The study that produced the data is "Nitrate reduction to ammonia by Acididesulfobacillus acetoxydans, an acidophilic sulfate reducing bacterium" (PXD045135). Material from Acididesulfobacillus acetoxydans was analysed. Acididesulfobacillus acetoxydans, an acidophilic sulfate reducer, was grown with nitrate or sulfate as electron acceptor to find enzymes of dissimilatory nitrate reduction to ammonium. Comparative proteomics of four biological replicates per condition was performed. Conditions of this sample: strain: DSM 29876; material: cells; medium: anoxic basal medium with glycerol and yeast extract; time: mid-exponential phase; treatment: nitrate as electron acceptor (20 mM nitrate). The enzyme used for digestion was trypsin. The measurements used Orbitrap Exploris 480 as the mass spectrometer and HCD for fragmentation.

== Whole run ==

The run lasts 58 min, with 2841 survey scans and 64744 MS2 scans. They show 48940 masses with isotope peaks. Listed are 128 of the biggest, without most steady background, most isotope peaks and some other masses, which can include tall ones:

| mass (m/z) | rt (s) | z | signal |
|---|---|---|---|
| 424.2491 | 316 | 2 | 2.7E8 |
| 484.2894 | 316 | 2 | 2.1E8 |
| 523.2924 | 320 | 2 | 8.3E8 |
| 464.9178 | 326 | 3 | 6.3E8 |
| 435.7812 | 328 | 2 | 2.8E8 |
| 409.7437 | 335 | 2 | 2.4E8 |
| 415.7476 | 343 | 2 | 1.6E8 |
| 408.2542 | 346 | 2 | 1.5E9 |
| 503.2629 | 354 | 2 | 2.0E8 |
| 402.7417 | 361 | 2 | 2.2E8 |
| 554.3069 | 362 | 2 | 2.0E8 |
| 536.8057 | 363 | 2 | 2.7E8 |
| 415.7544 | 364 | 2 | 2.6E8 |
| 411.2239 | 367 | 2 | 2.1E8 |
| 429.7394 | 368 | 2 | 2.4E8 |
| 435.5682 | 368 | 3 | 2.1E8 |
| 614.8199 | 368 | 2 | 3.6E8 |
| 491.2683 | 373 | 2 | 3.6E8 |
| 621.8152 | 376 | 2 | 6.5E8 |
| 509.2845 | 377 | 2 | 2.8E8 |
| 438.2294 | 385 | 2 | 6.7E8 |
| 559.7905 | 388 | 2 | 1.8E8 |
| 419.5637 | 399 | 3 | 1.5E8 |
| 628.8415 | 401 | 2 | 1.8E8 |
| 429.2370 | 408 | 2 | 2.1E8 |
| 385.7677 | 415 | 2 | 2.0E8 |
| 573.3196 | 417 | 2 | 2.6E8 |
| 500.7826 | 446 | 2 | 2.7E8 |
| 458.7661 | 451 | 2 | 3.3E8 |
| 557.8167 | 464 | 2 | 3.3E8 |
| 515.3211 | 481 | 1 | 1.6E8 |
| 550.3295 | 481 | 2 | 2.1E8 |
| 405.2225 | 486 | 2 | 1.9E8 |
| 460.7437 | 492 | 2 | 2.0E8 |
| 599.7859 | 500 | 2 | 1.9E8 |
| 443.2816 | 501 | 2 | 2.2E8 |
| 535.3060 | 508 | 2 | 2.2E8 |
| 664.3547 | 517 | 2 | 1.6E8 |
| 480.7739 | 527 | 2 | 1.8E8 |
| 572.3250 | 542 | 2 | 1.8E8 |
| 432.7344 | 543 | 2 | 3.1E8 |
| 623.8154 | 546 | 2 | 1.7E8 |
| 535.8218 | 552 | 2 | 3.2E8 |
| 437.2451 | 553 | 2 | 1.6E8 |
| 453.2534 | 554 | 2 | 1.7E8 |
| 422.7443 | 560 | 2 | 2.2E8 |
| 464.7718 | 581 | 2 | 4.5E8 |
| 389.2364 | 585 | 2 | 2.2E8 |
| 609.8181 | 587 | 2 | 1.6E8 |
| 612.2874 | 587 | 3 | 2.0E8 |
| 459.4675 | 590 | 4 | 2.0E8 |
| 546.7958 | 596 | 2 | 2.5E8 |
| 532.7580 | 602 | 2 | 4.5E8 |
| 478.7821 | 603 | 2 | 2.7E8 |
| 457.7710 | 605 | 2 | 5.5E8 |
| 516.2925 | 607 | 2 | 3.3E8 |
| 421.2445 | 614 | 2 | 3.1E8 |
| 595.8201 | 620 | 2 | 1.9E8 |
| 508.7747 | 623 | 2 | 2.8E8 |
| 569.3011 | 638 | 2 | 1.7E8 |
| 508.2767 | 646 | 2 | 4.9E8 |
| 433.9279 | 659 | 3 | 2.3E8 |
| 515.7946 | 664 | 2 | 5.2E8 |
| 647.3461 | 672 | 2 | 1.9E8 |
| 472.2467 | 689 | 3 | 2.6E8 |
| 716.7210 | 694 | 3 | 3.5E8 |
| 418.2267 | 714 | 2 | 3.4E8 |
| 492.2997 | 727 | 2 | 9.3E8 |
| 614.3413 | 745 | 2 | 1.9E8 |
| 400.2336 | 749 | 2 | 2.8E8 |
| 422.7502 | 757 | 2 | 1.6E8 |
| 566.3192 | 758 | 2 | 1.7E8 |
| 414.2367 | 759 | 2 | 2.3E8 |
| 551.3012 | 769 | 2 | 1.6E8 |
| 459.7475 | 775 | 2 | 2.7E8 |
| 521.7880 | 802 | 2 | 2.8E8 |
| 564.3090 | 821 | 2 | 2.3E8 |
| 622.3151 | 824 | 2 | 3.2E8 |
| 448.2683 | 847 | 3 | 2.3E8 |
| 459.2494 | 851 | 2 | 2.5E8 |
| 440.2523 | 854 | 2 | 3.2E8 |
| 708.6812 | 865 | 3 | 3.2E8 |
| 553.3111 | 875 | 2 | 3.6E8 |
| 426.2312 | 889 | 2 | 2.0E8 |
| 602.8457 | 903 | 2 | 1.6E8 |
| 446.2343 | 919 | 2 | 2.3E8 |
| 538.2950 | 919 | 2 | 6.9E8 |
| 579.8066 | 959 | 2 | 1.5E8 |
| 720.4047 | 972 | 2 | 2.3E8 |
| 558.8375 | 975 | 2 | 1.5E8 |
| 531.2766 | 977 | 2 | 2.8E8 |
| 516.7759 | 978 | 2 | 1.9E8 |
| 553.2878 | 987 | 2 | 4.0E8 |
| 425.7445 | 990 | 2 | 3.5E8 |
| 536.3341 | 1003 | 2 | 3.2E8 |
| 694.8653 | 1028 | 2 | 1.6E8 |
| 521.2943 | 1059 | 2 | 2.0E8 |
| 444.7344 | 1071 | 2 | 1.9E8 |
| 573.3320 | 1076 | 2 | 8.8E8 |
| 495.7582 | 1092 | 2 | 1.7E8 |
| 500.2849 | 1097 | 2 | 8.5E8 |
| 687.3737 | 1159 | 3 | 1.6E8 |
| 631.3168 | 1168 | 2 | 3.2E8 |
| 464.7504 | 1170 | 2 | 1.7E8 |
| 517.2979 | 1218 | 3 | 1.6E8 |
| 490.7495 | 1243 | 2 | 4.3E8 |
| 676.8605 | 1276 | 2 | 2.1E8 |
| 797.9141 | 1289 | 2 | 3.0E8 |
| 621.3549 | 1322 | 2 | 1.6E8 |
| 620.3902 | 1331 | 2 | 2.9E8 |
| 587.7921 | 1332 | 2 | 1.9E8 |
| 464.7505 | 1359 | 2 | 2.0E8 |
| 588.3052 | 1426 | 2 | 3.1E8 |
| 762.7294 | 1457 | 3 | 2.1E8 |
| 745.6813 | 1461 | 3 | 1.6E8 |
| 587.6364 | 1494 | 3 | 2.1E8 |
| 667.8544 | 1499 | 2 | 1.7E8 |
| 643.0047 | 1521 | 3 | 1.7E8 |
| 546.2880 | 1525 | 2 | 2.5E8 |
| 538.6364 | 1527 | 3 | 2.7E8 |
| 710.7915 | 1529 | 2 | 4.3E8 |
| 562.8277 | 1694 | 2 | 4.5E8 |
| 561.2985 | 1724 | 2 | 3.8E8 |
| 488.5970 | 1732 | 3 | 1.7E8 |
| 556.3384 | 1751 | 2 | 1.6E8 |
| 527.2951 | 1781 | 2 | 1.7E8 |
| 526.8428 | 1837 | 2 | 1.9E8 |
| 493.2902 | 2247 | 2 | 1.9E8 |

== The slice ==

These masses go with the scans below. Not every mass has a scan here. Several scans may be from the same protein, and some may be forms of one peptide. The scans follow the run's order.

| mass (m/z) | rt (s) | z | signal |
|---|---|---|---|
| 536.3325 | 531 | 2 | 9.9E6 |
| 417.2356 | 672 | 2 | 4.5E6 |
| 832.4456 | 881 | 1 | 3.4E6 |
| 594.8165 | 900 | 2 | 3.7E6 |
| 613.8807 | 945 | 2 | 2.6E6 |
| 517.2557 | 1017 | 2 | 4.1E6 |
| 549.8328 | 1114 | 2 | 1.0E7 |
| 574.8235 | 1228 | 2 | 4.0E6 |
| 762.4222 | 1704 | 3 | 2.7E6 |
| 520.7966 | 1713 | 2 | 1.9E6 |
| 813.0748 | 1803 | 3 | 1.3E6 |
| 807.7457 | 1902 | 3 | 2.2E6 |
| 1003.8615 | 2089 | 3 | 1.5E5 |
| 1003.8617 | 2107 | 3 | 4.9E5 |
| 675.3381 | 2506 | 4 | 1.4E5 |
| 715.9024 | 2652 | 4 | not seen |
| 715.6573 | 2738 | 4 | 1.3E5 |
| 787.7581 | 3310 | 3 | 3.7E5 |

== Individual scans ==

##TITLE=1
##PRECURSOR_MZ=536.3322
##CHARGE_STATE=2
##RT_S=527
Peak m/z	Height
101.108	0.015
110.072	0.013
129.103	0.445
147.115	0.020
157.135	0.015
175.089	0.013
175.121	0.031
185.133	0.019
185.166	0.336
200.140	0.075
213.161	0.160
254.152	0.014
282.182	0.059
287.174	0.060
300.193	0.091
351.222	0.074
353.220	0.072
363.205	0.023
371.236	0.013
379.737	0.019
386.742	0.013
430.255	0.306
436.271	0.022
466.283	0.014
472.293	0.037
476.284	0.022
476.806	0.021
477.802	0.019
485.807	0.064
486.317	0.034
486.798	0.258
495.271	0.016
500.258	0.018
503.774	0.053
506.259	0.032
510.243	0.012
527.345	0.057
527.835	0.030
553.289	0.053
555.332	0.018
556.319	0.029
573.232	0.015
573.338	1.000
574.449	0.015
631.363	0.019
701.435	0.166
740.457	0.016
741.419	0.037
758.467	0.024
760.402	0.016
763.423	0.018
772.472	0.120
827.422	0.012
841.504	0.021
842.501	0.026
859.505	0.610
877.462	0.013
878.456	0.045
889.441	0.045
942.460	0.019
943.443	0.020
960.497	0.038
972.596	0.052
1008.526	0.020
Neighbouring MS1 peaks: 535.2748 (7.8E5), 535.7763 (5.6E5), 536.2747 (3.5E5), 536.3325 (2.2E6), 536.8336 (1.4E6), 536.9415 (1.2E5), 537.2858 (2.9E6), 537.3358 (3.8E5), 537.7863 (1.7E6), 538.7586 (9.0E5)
Top candidate: VLSAKPLSRT
Match confidence: 99%
Protein: Glycerol kinase (glpK, A0A8S0WKX7)
What each peak is:
- 573.338: y5
- 859.505: y8
- 185.166: a2
- 430.255: y8(2+)
- 486.798: y9(2+)
- 701.435: y6
- 213.161: b2
- 772.472: y7
- 300.193: b3
- 200.140: internal AK
- 351.222: y6(2+)
- 353.220: b4-H2O
- 287.174: y5(2+)
- 282.182: b3-H2O
- 972.596: y9
- 556.319: y5-NH3
- 363.205: y3
- 476.284: y4
- 476.806: b9(2+)
- 555.332: y5-H2O
- 101.108: imm. K
- 371.236: b4
- 386.742: y7(2+)

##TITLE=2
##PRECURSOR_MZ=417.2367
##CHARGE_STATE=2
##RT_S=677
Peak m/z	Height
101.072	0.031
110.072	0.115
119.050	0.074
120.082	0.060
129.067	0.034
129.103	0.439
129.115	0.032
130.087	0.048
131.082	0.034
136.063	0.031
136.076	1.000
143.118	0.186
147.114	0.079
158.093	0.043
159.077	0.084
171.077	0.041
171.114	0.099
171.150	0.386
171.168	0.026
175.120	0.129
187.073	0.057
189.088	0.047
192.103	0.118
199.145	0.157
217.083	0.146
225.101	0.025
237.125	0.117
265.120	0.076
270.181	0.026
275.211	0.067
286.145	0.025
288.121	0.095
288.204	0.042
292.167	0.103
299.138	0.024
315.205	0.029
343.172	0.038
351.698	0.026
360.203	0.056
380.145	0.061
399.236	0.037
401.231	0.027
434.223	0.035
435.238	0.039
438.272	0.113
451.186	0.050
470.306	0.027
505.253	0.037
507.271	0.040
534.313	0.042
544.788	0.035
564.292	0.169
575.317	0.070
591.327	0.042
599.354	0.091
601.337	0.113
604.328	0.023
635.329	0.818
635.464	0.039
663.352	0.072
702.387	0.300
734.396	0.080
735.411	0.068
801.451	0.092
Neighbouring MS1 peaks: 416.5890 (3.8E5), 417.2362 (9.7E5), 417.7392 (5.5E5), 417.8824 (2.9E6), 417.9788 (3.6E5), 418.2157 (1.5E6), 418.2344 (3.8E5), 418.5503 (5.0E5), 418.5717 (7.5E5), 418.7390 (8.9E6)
Top candidate: VVAGFGQR
Match confidence: 99%
Protein: Membrane-bound metallopeptidase (DEACI_0052, A0A8S0X2R3)
What each peak is:
- 635.329: y6
- 171.150: a2
- 564.292: y5
- 199.145: b2
- 175.120: y1
- 734.396: y7
- 120.082: imm. F
- 360.203: y3
- 158.093: y1-NH3
- 507.271: y4
- 343.172: y3-NH3
- 129.115: imm. R
- 101.072: imm. Q
- 270.181: b3
Likely interfering peptide: YTDAVTYYKK (3+), giving y1 147.114, b2 265.120, y2 275.211, b3 380.145, y3 438.272, b4 451.186, y4 601.337, y5 702.387, y6 801.451

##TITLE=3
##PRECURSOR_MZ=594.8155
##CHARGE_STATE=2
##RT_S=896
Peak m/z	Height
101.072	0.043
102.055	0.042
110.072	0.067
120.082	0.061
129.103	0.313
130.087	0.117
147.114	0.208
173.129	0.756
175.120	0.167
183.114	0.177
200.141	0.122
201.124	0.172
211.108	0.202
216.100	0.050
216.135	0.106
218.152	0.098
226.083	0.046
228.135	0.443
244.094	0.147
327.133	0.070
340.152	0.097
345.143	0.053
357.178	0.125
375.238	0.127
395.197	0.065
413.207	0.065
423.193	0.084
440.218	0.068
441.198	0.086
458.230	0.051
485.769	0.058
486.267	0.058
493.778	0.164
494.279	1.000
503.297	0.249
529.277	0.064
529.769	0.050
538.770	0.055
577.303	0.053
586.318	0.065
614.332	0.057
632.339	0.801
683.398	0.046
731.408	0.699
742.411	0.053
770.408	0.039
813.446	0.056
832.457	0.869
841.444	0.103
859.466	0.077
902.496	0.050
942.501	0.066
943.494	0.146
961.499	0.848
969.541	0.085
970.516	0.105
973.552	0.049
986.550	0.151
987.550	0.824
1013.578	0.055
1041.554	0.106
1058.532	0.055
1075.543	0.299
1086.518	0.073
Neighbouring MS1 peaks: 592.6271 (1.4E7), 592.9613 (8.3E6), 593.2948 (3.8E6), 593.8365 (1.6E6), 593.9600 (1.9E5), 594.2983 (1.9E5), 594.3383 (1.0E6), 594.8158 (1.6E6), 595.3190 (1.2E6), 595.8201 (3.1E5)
Top candidate: LNETVEQSLR
Match confidence: 99%
Protein: Phosphate import ATP-binding protein PstB (DEACI_2457, A0A8S0W3K6)
What each peak is:
- 832.457: y7
- 961.499: y8
- 632.339: y5
- 173.129: internal TV-CO
- 731.408: y6
- 228.135: b2
- 1075.543: y9
- 503.297: y4
- 211.108: b2-NH3
- 183.114: internal TV-H2O
- 201.124: internal TV
- 175.120: y1
- 244.094: internal NE
- 943.494: y8-H2O
- 375.238: y3
- 357.178: b3
- 200.141: a2
- 340.152: b3-NH3
- 441.198: b4-NH3
- 327.133: internal NET-H2O
- 440.218: b4-H2O
- 486.267: y4-NH3
- 614.332: y5-H2O
- 345.143: internal NET
- 458.230: b4
- 216.100: internal QS
- 226.083: internal NE-H2O
- 101.072: imm. Q
- 102.055: imm. E

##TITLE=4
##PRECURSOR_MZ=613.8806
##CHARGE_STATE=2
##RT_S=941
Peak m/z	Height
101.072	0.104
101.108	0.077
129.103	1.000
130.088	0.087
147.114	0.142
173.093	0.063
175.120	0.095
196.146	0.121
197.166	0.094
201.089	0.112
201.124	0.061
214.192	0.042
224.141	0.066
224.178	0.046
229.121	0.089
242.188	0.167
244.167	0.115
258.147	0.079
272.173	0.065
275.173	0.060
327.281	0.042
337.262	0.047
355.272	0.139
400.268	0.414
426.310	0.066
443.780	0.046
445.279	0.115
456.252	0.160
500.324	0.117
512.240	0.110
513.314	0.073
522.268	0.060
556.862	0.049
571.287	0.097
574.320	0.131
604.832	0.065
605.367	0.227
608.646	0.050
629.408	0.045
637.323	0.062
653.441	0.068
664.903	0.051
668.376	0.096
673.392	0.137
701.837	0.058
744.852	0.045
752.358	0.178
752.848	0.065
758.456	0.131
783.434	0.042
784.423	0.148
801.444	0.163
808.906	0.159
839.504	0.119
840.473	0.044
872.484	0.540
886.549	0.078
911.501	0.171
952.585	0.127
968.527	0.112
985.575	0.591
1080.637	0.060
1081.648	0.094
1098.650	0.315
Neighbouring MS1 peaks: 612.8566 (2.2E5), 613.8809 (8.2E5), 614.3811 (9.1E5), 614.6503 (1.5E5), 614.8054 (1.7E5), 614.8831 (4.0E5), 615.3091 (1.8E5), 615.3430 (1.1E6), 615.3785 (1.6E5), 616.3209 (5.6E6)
Top candidate: KLIAQVEGLQK
Match confidence: 99%
Protein: TPR repeat region circular profile (DEACI_0401, A0A8S0WL19)
What each peak is:
- 129.103: y1-H2O
- 985.575: y9
- 872.484: y8
- 1098.650: y10
- 605.367: precursor-NH3(2+)
- 242.188: b2
- 801.444: y7
- 784.423: y7-NH3
- 147.114: y1
- 355.272: b3
- 673.392: y6
- 574.320: y5
- 952.585: b9
- 839.504: b8
- 445.279: y4
- 101.072: imm. Q
- 1081.648: y10-NH3
- 229.121: internal VE
- 130.088: y1-NH3
- 258.147: y2-NH3
- 101.108: a1
- 653.441: b6
- 426.310: b4
- 201.124: internal VE-CO
- 1080.637: b10
- 275.173: y2
- 337.262: b3-H2O
- 224.178: b2-H2O
- 327.281: a3
- 214.192: a2
- 783.434: y7-H2O

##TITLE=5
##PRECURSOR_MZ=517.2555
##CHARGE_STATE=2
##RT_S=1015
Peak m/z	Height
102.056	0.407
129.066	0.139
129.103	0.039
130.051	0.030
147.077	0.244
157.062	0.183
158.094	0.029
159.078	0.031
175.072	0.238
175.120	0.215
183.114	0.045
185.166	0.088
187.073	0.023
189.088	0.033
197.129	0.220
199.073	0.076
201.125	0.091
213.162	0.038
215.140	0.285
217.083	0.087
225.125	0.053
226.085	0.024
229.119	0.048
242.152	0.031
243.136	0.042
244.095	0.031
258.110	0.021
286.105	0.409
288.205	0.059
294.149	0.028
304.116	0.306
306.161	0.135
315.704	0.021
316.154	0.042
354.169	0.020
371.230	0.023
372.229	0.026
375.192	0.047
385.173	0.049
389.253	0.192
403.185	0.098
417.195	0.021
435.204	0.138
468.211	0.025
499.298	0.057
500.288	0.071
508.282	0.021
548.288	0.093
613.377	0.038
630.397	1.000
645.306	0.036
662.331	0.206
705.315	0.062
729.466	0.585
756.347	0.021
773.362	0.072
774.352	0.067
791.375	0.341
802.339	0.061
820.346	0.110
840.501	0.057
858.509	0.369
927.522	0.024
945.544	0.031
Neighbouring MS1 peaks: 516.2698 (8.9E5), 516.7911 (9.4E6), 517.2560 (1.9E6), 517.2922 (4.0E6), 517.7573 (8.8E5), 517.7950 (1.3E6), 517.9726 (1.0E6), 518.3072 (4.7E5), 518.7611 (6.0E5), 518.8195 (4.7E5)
Top candidate: ELENIMER
Match confidence: 45%
Could also be: ELENLMER (prob. 45%)
Leucine and isoleucine cannot be told apart here.
Protein: Acetoacetate metabolism regulatory protein AtoC (DEACI_0905, A0A8S0VVZ7)
What each peak is, assuming the first:
- 102.056: a1
- 791.375: y6
- 215.140: a2
- 175.120: y1
- 662.331: y5
- 435.204: y3
- 548.288: y4
- 773.362: y6-H2O
- 774.352: y6-NH3
- 225.125: b2-H2O
- 243.136: b2
- 645.306: y5-NH3
- 158.094: y1-NH3
- 468.211: b4-H2O
- 417.195: y3-H2O
- 354.169: b3-H2O
Likely interfering peptide: SSEVLQTLR (2+), giving b2 175.072, y2 288.205, b3 304.116, y3 389.253, b4 403.185, y5 630.397, y6 729.466, y7 858.509, y8 945.544

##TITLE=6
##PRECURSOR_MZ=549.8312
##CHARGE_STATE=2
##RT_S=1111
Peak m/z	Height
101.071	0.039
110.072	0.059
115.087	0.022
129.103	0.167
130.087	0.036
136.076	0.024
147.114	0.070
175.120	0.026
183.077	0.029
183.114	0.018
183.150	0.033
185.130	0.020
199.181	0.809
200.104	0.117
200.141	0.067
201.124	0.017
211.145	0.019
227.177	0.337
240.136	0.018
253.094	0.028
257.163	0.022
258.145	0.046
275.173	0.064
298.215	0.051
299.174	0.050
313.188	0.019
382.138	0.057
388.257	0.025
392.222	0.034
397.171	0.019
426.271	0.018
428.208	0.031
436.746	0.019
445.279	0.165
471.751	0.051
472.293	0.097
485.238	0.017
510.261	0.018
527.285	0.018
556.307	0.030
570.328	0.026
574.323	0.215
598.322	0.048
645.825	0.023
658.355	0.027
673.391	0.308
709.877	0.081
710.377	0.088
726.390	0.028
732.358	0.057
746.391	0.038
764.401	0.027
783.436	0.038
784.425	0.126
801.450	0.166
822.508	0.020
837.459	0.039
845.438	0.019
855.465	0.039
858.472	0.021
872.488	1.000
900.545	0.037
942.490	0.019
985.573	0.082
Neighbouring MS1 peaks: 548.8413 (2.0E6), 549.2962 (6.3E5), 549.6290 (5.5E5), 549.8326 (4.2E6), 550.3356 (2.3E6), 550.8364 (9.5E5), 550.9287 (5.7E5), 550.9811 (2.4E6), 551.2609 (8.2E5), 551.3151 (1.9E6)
Relative to scan 4, the neutral mass is about 128.10 Da lighter. Recurring here: that scan's y1, y2, y4, y5, y6, y7, y8 and y9. Shifted by that mass: that scan's b3 to 227.177 (b2 here), b4 to 298.215 (b3 here).
Top candidate: LIAQVEGLQK
Match confidence: 99%
Protein: TPR repeat region circular profile (DEACI_0401, A0A8S0WL19)
What each peak is:
- 872.488: y8
- 199.181: a2
- 227.177: b2
- 673.391: y6
- 574.323: y5
- 129.103: y1-H2O
- 801.450: y7
- 445.279: y4
- 784.425: y7-NH3
- 200.104: internal AQ
- 985.573: y9
- 147.114: y1
- 275.173: y2
- 298.215: b3
- 299.174: internal AQV
- 258.145: y2-NH3
- 101.071: imm. Q
- 855.465: y8-NH3
- 783.436: y7-H2O
- 130.087: y1-NH3
- 392.222: y7-H2O(2+)
- 556.307: y5-H2O
- 388.257: y3
- 257.163: y2-H2O
- 185.130: internal IA
- 313.188: internal IAQ
- 436.746: y8(2+)
- 426.271: b4

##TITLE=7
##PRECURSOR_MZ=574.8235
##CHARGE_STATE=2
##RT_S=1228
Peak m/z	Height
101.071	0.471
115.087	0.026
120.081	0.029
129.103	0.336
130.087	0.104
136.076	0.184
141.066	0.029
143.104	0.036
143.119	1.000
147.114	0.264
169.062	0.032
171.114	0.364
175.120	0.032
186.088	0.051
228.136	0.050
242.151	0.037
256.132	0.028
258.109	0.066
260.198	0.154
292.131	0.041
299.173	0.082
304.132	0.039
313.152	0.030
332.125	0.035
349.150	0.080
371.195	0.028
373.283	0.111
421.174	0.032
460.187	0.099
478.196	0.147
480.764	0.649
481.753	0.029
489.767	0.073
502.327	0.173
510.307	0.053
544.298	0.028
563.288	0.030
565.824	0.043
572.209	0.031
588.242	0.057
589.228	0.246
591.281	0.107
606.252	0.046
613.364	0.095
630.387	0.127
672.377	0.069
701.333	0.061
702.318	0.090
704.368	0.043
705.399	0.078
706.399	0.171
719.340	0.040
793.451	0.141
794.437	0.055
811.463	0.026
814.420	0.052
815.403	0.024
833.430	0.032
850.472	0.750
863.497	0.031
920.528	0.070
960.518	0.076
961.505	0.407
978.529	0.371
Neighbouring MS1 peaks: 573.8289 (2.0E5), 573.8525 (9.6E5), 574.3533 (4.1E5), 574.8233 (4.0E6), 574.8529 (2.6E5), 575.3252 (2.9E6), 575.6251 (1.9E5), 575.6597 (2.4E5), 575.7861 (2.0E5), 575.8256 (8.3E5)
Top candidate: AVQGYQEILK
Match confidence: 99%
Protein: TPR repeat region circular profile (DEACI_0401, A0A8S0WL19)
What each peak is:
- 143.119: a2
- 850.472: y7
- 480.764: y8-H2O(2+)
- 101.071: imm. Q
- 961.505: y8-NH3
- 978.529: y8
- 171.114: b2
- 129.103: y1-H2O
- 147.114: y1
- 136.076: imm. Y
- 502.327: y4
- 260.198: y2
- 478.196: internal GYQE
- 793.451: y6
- 630.387: y5
- 373.283: y3
- 130.087: y1-NH3
- 613.364: y5-NH3
- 299.173: b3
- 349.150: internal QGY
- 960.518: y8-H2O
- 489.767: y8(2+)
- 258.109: internal QE
- 186.088: internal QG
- 228.136: internal VQ
- 292.131: internal YQ
- 421.174: internal YQE
- 371.195: internal QEI

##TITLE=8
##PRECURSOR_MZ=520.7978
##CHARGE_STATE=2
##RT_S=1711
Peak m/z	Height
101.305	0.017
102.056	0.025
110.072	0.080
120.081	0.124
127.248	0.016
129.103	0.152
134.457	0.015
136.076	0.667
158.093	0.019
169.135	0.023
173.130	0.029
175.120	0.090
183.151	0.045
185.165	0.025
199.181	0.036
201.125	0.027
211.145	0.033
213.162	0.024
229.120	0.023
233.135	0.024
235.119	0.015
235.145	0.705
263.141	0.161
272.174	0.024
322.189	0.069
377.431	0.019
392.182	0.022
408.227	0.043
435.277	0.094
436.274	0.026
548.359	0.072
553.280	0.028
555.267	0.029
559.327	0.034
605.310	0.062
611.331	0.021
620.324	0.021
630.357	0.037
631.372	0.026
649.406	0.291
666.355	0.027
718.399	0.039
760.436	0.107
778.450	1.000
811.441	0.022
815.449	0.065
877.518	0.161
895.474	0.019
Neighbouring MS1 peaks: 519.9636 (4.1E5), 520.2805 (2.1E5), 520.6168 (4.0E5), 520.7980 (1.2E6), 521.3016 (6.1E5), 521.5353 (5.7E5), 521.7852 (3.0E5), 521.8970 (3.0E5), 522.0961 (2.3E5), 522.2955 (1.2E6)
Top candidate: YVETLIFR
Match confidence: 99%
Protein: ATP synthase gamma chain (atpG, A0A8S0XUT9)
What each peak is:
- 778.450: y6
- 235.145: a2
- 136.076: imm. Y
- 649.406: y5
- 263.141: b2
- 877.518: y7
- 120.081: imm. F
- 760.436: y6-H2O
- 435.277: y3
- 175.120: y1
- 548.359: y4
- 322.189: y2
- 201.125: internal VE-CO
- 102.056: imm. E
- 229.120: internal VE
- 392.182: b3
- 158.093: y1-NH3

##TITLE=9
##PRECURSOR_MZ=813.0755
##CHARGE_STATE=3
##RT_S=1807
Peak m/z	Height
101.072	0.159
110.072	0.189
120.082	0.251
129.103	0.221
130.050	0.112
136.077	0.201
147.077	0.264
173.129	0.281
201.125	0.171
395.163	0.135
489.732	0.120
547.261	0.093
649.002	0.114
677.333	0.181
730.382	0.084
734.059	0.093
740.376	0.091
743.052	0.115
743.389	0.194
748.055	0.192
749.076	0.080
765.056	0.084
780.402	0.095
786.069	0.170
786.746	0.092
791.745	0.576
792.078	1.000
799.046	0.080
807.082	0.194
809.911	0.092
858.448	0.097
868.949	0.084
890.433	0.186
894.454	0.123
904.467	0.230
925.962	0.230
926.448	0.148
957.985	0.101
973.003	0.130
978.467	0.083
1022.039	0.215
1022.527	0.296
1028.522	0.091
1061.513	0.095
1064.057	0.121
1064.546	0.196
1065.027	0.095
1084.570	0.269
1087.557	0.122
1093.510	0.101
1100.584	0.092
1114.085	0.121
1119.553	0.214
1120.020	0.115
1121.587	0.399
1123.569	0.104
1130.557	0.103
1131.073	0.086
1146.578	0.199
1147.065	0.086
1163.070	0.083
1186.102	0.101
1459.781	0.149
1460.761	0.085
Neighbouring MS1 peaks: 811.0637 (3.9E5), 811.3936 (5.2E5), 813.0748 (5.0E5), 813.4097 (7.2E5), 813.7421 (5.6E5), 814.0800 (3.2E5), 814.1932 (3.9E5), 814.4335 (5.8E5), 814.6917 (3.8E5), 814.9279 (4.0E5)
Top candidate: TVEIREIQDFLDKRSPDTM[Oxidation]Q
Match confidence: 90%
Protein: Uncharacterized protein (DEACI_0532, A0A8S0X3Q8)
What each peak is:
- 792.078: precursor-CH4SO(3+) isotope
- 791.745: precursor-CH4SO(3+)
- 173.129: a2
- 1084.570: b9
- 147.077: y1
- 120.082: imm. F
- 1022.039: b17(2+)
- 807.082: precursor-H2O(3+)
- 677.333: y11(2+)
- 201.125: b2
- 101.072: imm. Q
- 1459.781: b12
- 395.163: y3
- 1064.057: b18-NH3(2+)
- 489.732: y8(2+)
- 130.050: y1-NH3
- 1093.510: y9
- 547.261: y9(2+)
- 730.382: b12(2+)
- 978.467: y8

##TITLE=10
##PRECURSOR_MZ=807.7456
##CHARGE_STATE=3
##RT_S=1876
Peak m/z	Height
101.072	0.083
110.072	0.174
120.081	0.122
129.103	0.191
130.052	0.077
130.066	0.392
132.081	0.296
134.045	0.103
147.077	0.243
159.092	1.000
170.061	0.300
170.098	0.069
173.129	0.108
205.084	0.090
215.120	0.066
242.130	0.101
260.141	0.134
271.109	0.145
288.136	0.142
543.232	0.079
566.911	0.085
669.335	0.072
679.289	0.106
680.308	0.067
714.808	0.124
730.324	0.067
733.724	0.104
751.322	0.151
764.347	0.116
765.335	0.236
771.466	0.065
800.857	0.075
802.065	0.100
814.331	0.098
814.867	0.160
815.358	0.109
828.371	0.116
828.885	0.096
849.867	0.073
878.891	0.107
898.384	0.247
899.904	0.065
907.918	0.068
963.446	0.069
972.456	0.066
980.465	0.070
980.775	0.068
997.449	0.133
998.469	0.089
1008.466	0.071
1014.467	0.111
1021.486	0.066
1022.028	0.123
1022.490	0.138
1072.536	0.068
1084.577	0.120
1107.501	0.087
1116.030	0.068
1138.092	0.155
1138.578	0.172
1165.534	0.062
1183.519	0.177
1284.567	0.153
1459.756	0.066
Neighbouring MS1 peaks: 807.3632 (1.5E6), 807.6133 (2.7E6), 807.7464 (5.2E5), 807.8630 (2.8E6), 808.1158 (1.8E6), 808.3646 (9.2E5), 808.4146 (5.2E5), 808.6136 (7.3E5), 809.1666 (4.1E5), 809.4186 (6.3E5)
Compared with scan 9, this peptide measures about 15.99 Da lighter. Recurring here: that scan's b9, b12, b17(2+) and y1. Shifted by that mass, divided by the ion's charge: that scan's y11(2+) to 669.335.
Top candidate: TVEIREIQDFLDKRSPDTMQ
Match confidence: 90%
Protein: Uncharacterized protein (DEACI_0532, A0A8S0X3Q8)
What each peak is:
- 147.077: y1
- 1138.092: b19(2+)
- 1022.028: b17(2+)
- 120.081: imm. F
- 1084.577: b9
- 173.129: a2
- 802.065: precursor-NH3(3+)
- 101.072: imm. Q
- 130.052: y1-NH3
- 669.335: y11(2+)
- 1072.536: b18(2+)
- 1459.756: b12

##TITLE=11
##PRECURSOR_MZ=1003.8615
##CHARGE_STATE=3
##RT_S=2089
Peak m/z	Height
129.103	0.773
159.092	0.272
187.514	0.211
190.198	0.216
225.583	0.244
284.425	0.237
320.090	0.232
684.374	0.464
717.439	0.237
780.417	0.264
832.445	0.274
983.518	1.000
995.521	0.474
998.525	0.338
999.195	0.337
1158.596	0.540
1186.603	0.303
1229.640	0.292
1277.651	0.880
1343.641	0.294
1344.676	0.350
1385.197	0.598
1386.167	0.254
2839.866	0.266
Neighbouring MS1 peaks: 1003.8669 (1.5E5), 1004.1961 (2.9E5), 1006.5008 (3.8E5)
Top candidate: LKSQPDDVTLKEQLANAYYDLGVTATR
Match confidence: 60%
Protein: TPR repeat region circular profile (DEACI_0401, A0A8S0WL19), if the peptide is right
What each peak is:
- 1158.596: y10
- 995.521: y9
- 1343.641: y12
- 1229.640: y11
- 832.445: y8
- 717.439: y7

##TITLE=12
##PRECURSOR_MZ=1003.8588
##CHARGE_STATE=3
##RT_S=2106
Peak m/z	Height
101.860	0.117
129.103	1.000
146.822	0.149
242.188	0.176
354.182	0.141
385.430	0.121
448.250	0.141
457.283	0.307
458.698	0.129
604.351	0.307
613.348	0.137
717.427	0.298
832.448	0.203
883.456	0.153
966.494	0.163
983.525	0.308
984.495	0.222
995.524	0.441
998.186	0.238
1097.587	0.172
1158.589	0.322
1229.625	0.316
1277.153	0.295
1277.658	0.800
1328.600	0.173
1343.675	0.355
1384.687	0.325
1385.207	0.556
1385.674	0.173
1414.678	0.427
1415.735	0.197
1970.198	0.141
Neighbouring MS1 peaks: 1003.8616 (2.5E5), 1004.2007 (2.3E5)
Top candidate: LKSQPDDVTLKEQLANAYYDLGVTATR
Match confidence: 99%
Protein: TPR repeat region circular profile (DEACI_0401, A0A8S0WL19)
What each peak is:
- 1277.658: y23(2+) isotope
- 995.524: y9
- 1414.678: y13
- 1343.675: y12
- 1384.687: y25(2+)
- 1158.589: y10
- 1229.625: y11
- 604.351: y6
- 457.283: b4
- 717.427: y7
- 1277.153: y23(2+)
- 998.186: precursor-NH3(3+)
- 984.495: b9
- 832.448: y8
- 242.188: b2
- 1097.587: b10
- 966.494: b9-H2O
- 883.456: b8
- 448.250: y4
- 613.348: b11(2+)

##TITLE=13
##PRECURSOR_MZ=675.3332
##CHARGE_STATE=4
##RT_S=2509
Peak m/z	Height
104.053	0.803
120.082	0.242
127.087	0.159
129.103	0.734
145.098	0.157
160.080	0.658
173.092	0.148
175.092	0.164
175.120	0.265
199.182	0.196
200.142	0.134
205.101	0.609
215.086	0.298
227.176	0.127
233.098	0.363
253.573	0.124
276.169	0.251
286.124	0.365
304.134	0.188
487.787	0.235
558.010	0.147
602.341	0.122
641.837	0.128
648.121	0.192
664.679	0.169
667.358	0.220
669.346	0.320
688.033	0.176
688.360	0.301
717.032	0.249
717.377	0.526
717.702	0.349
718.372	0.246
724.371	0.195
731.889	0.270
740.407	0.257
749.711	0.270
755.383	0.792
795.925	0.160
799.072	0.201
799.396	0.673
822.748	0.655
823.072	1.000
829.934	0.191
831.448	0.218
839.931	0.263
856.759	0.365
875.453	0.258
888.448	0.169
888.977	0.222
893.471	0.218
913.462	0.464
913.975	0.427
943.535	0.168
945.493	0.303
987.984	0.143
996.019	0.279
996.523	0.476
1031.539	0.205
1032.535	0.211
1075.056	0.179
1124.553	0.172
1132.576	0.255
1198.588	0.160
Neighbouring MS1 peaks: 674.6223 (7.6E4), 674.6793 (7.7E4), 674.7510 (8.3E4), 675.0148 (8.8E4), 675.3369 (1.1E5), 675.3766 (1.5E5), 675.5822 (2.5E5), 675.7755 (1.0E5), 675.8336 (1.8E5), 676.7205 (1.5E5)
Top candidate: MTAMDSATNNAKEMIDRLTLAMNR
Match confidence: 99%
Protein: ATP synthase gamma chain (atpG, A0A8S0XUT9)
What each peak is:
- 104.053: imm. M
- 755.383: y20(3+)
- 822.748: y22(3+)
- 205.101: a2
- 996.523: y17(2+) isotope
- 286.124: b3-H2O
- 233.098: b2
- 945.493: y16(2+)
- 688.360: y6-NH3
- 215.086: b2-H2O
- 996.019: y17(2+)
- 731.889: y12(2+)
- 175.120: y1
- 1132.576: y20(2+)
- 717.032: y19(3+)
- 487.787: y8(2+)
- 667.358: y11(2+)
- 831.448: y14(2+)
- 1031.539: y18(2+)
- 799.072: y21(3+)
- 304.134: b3
- 1075.056: y19(2+)
- 688.033: y18(3+)
- 795.925: y13(2+)

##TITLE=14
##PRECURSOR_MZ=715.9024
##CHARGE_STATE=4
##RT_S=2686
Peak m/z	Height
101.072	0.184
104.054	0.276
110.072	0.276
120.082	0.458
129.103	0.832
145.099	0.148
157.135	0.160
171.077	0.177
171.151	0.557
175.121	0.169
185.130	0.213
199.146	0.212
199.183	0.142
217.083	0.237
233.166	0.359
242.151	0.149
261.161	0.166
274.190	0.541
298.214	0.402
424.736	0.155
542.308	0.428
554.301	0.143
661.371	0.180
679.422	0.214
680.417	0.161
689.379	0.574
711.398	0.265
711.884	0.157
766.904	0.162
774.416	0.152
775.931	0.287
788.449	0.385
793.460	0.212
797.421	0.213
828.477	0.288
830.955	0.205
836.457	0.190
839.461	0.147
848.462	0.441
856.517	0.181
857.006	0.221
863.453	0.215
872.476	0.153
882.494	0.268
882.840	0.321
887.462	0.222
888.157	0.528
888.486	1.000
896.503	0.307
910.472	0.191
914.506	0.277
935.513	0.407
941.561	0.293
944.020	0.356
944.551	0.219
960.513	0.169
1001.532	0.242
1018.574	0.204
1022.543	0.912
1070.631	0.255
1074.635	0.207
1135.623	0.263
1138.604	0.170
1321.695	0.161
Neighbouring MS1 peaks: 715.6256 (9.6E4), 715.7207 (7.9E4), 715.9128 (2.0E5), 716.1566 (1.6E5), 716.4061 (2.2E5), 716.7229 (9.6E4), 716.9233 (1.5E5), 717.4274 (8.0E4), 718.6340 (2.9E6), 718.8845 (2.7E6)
Top candidate: VVAARPYAIQLQEVLAHLAQ[Deamidated]AEVDVR
Match confidence: 30%
Could also be: VVAARPYAIQ[Deamidated]LQEVLAHLAQAEVDVR (prob. 15%); VVAARPYAIQLQEVLAHLAQAEVDVR via the M+1 peak (prob. 10%); VVAARPYAIQLQ[Deamidated]EVLAHLAQAEVDVR (prob. 10%)
Protein: ATP synthase gamma chain (atpG, A0A8S0XUT9), if the peptide is right
What each peak is, assuming the first:
- 888.486: y24(3+) isotope
- 171.151: a2
- 274.190: y2
- 888.157: y24(3+)
- 896.503: y16(2+)
- 941.561: b9
- 828.477: b8
- 775.931: y14(2+)
- 110.072: imm. H
- 711.398: y13(2+)
- 1001.532: y9
- 199.146: b2
- 830.955: y15-H2O(2+)
- 101.072: imm. Q
- 1138.604: y10
- 175.121: y1
- 960.513: y17(2+)
- 766.904: y14-H2O(2+)
- 242.151: internal VAA

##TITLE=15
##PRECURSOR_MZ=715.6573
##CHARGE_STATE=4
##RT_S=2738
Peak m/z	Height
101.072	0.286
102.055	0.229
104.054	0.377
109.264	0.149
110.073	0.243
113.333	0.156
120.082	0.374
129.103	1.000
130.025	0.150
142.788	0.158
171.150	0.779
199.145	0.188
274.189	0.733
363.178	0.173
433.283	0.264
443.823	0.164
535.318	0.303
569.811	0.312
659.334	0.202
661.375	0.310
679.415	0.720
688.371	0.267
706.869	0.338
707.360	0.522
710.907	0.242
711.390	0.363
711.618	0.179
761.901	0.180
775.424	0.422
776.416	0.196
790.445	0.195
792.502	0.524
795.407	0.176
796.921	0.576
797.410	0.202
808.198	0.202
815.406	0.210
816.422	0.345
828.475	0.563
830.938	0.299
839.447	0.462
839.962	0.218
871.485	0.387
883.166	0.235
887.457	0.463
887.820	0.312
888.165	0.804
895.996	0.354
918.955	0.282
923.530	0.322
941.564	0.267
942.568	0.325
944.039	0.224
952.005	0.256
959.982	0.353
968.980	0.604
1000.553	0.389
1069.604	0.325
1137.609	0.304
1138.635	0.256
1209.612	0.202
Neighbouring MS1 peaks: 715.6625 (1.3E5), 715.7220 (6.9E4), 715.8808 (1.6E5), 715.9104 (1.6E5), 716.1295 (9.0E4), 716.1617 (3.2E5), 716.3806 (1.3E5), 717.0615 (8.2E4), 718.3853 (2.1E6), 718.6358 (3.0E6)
Top candidate: VVAARPYAIQLQEVLAHLAQAEVDVR
Match confidence: 99%
Protein: ATP synthase gamma chain (atpG, A0A8S0XUT9)
What each peak is:
- 171.150: a2
- 274.189: y2
- 828.475: b8
- 887.457: y8
- 839.447: y15(2+)
- 775.424: y14(2+)
- 1000.553: y9
- 711.390: precursor-NH3(4+)
- 895.996: y16(2+)
- 816.422: y7
- 1069.604: b10
- 923.530: b9-H2O
- 887.820: y24(3+)
- 661.375: y12(2+)
- 1137.609: y10
- 535.318: b10(2+)
- 830.938: y15-NH3(2+)
- 101.072: imm. Q
- 688.371: y6
- 941.564: b9
- 110.073: imm. H
- 710.907: y13(2+)
- 102.055: imm. E
- 199.145: b2
Likely interfering peptide: KVDEAYNFVRDLAAEGGTMLFVGTKK (4+), giving y4 433.283, y6 679.415, y7 792.502, y11 1138.635

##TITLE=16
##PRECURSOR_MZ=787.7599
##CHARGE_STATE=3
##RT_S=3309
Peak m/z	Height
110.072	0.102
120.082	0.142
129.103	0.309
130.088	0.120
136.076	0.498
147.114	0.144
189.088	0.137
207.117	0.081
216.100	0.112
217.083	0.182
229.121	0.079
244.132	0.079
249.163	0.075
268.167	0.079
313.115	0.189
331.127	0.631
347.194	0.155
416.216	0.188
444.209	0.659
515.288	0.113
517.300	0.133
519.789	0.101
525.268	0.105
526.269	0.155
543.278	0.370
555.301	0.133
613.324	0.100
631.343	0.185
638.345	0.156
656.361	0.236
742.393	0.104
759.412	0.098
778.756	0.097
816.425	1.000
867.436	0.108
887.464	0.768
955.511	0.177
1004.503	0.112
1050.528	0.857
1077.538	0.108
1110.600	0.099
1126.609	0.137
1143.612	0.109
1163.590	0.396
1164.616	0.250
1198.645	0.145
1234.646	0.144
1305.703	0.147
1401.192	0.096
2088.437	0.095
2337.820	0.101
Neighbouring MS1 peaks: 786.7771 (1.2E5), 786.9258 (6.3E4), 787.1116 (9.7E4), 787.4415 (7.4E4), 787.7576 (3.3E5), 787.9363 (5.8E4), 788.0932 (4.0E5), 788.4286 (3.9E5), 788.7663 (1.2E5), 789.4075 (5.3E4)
Top candidate: DTNLVLDLATAALYAGQNGLAEK
Match confidence: 90%
Protein: TPR repeat region circular profile (DEACI_0401, A0A8S0WL19)
What each peak is:
- 816.425: y8
- 1050.528: y10
- 887.464: y9
- 444.209: b4
- 331.127: b3
- 136.076: imm. Y
- 543.278: b5
- 129.103: y1-H2O
- 656.361: b6
- 313.115: b3-H2O
- 416.216: a4
- 631.343: y6
- 217.083: b2
- 955.511: b9
- 638.345: b6-H2O
- 347.194: y3
- 1305.703: y13
- 1198.645: b12
- 147.114: y1
- 1234.646: y12
- 189.088: a2
- 517.300: y5
- 130.088: y1-NH3
- 515.288: a5
- 216.100: internal TN
- 525.268: b5-H2O
- 759.412: y7
- 229.121: internal LD
- 244.132: internal ATA

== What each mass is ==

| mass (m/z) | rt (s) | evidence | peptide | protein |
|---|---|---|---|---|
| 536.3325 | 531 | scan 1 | VLSAKPLSRT | glpK |
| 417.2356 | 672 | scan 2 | VVAGFGQR | Membrane-bound metallopeptidase (A0A8S0X2R3) |
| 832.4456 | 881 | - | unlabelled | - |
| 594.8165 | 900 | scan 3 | LNETVEQSLR | Phosphate import ATP-binding protein PstB (A0A8S0W3K6) |
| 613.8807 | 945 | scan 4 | KLIAQVEGLQK | TPR repeat region circular profile (A0A8S0WL19) |
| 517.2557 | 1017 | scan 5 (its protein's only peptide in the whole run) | ELENIMER (I or L uncertain) | Acetoacetate metabolism regulatory protein AtoC (A0A8S0VVZ7) (rests on one peptide) |
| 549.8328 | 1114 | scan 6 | LIAQVEGLQK | TPR repeat region circular profile (A0A8S0WL19) |
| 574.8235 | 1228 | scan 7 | AVQGYQEILK | TPR repeat region circular profile (A0A8S0WL19) |
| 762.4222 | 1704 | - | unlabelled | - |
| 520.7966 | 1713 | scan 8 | YVETLIFR | atpG |
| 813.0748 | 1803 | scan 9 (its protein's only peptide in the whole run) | TVEIREIQDFLDKRSPDTM[Oxidation]Q | Uncharacterized protein (A0A8S0X3Q8) (rests on one peptide) |
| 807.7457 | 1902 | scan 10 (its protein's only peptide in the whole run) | TVEIREIQDFLDKRSPDTMQ | Uncharacterized protein (A0A8S0X3Q8) (rests on one peptide) |
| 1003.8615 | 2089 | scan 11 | LKSQPDDVTLKEQLANAYYDLGVTATR (uncertain) | TPR repeat region circular profile (A0A8S0WL19), if the peptide is right |
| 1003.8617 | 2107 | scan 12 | LKSQPDDVTLKEQLANAYYDLGVTATR | TPR repeat region circular profile (A0A8S0WL19) |
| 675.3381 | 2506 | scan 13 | MTAMDSATNNAKEMIDRLTLAMNR | atpG |
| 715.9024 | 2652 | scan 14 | VVAARPYAIQLQEVLAHLAQ[Deamidated]AEVDVR (only a guess) | atpG, if the peptide is right |
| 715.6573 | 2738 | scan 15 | VVAARPYAIQLQEVLAHLAQAEVDVR | atpG |
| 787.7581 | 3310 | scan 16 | DTNLVLDLATAALYAGQNGLAEK | TPR repeat region circular profile (A0A8S0WL19) |

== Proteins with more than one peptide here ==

- Scans 4, 6, 7, 12 and 16: 5 peptides of TPR repeat region circular profile (DEACI_0401, A0A8S0WL19). These scans cover residues 72-98, 111-120, 124-146 and 201-211 of its 214 residues. Scan 11 may belong here too.
- Scans 8, 13 and 15: 3 peptides of ATP synthase gamma chain (atpG, A0A8S0XUT9). These scans cover residues 39-64, 216-223 and 237-260 of its 281 residues. Scan 14 may belong here too.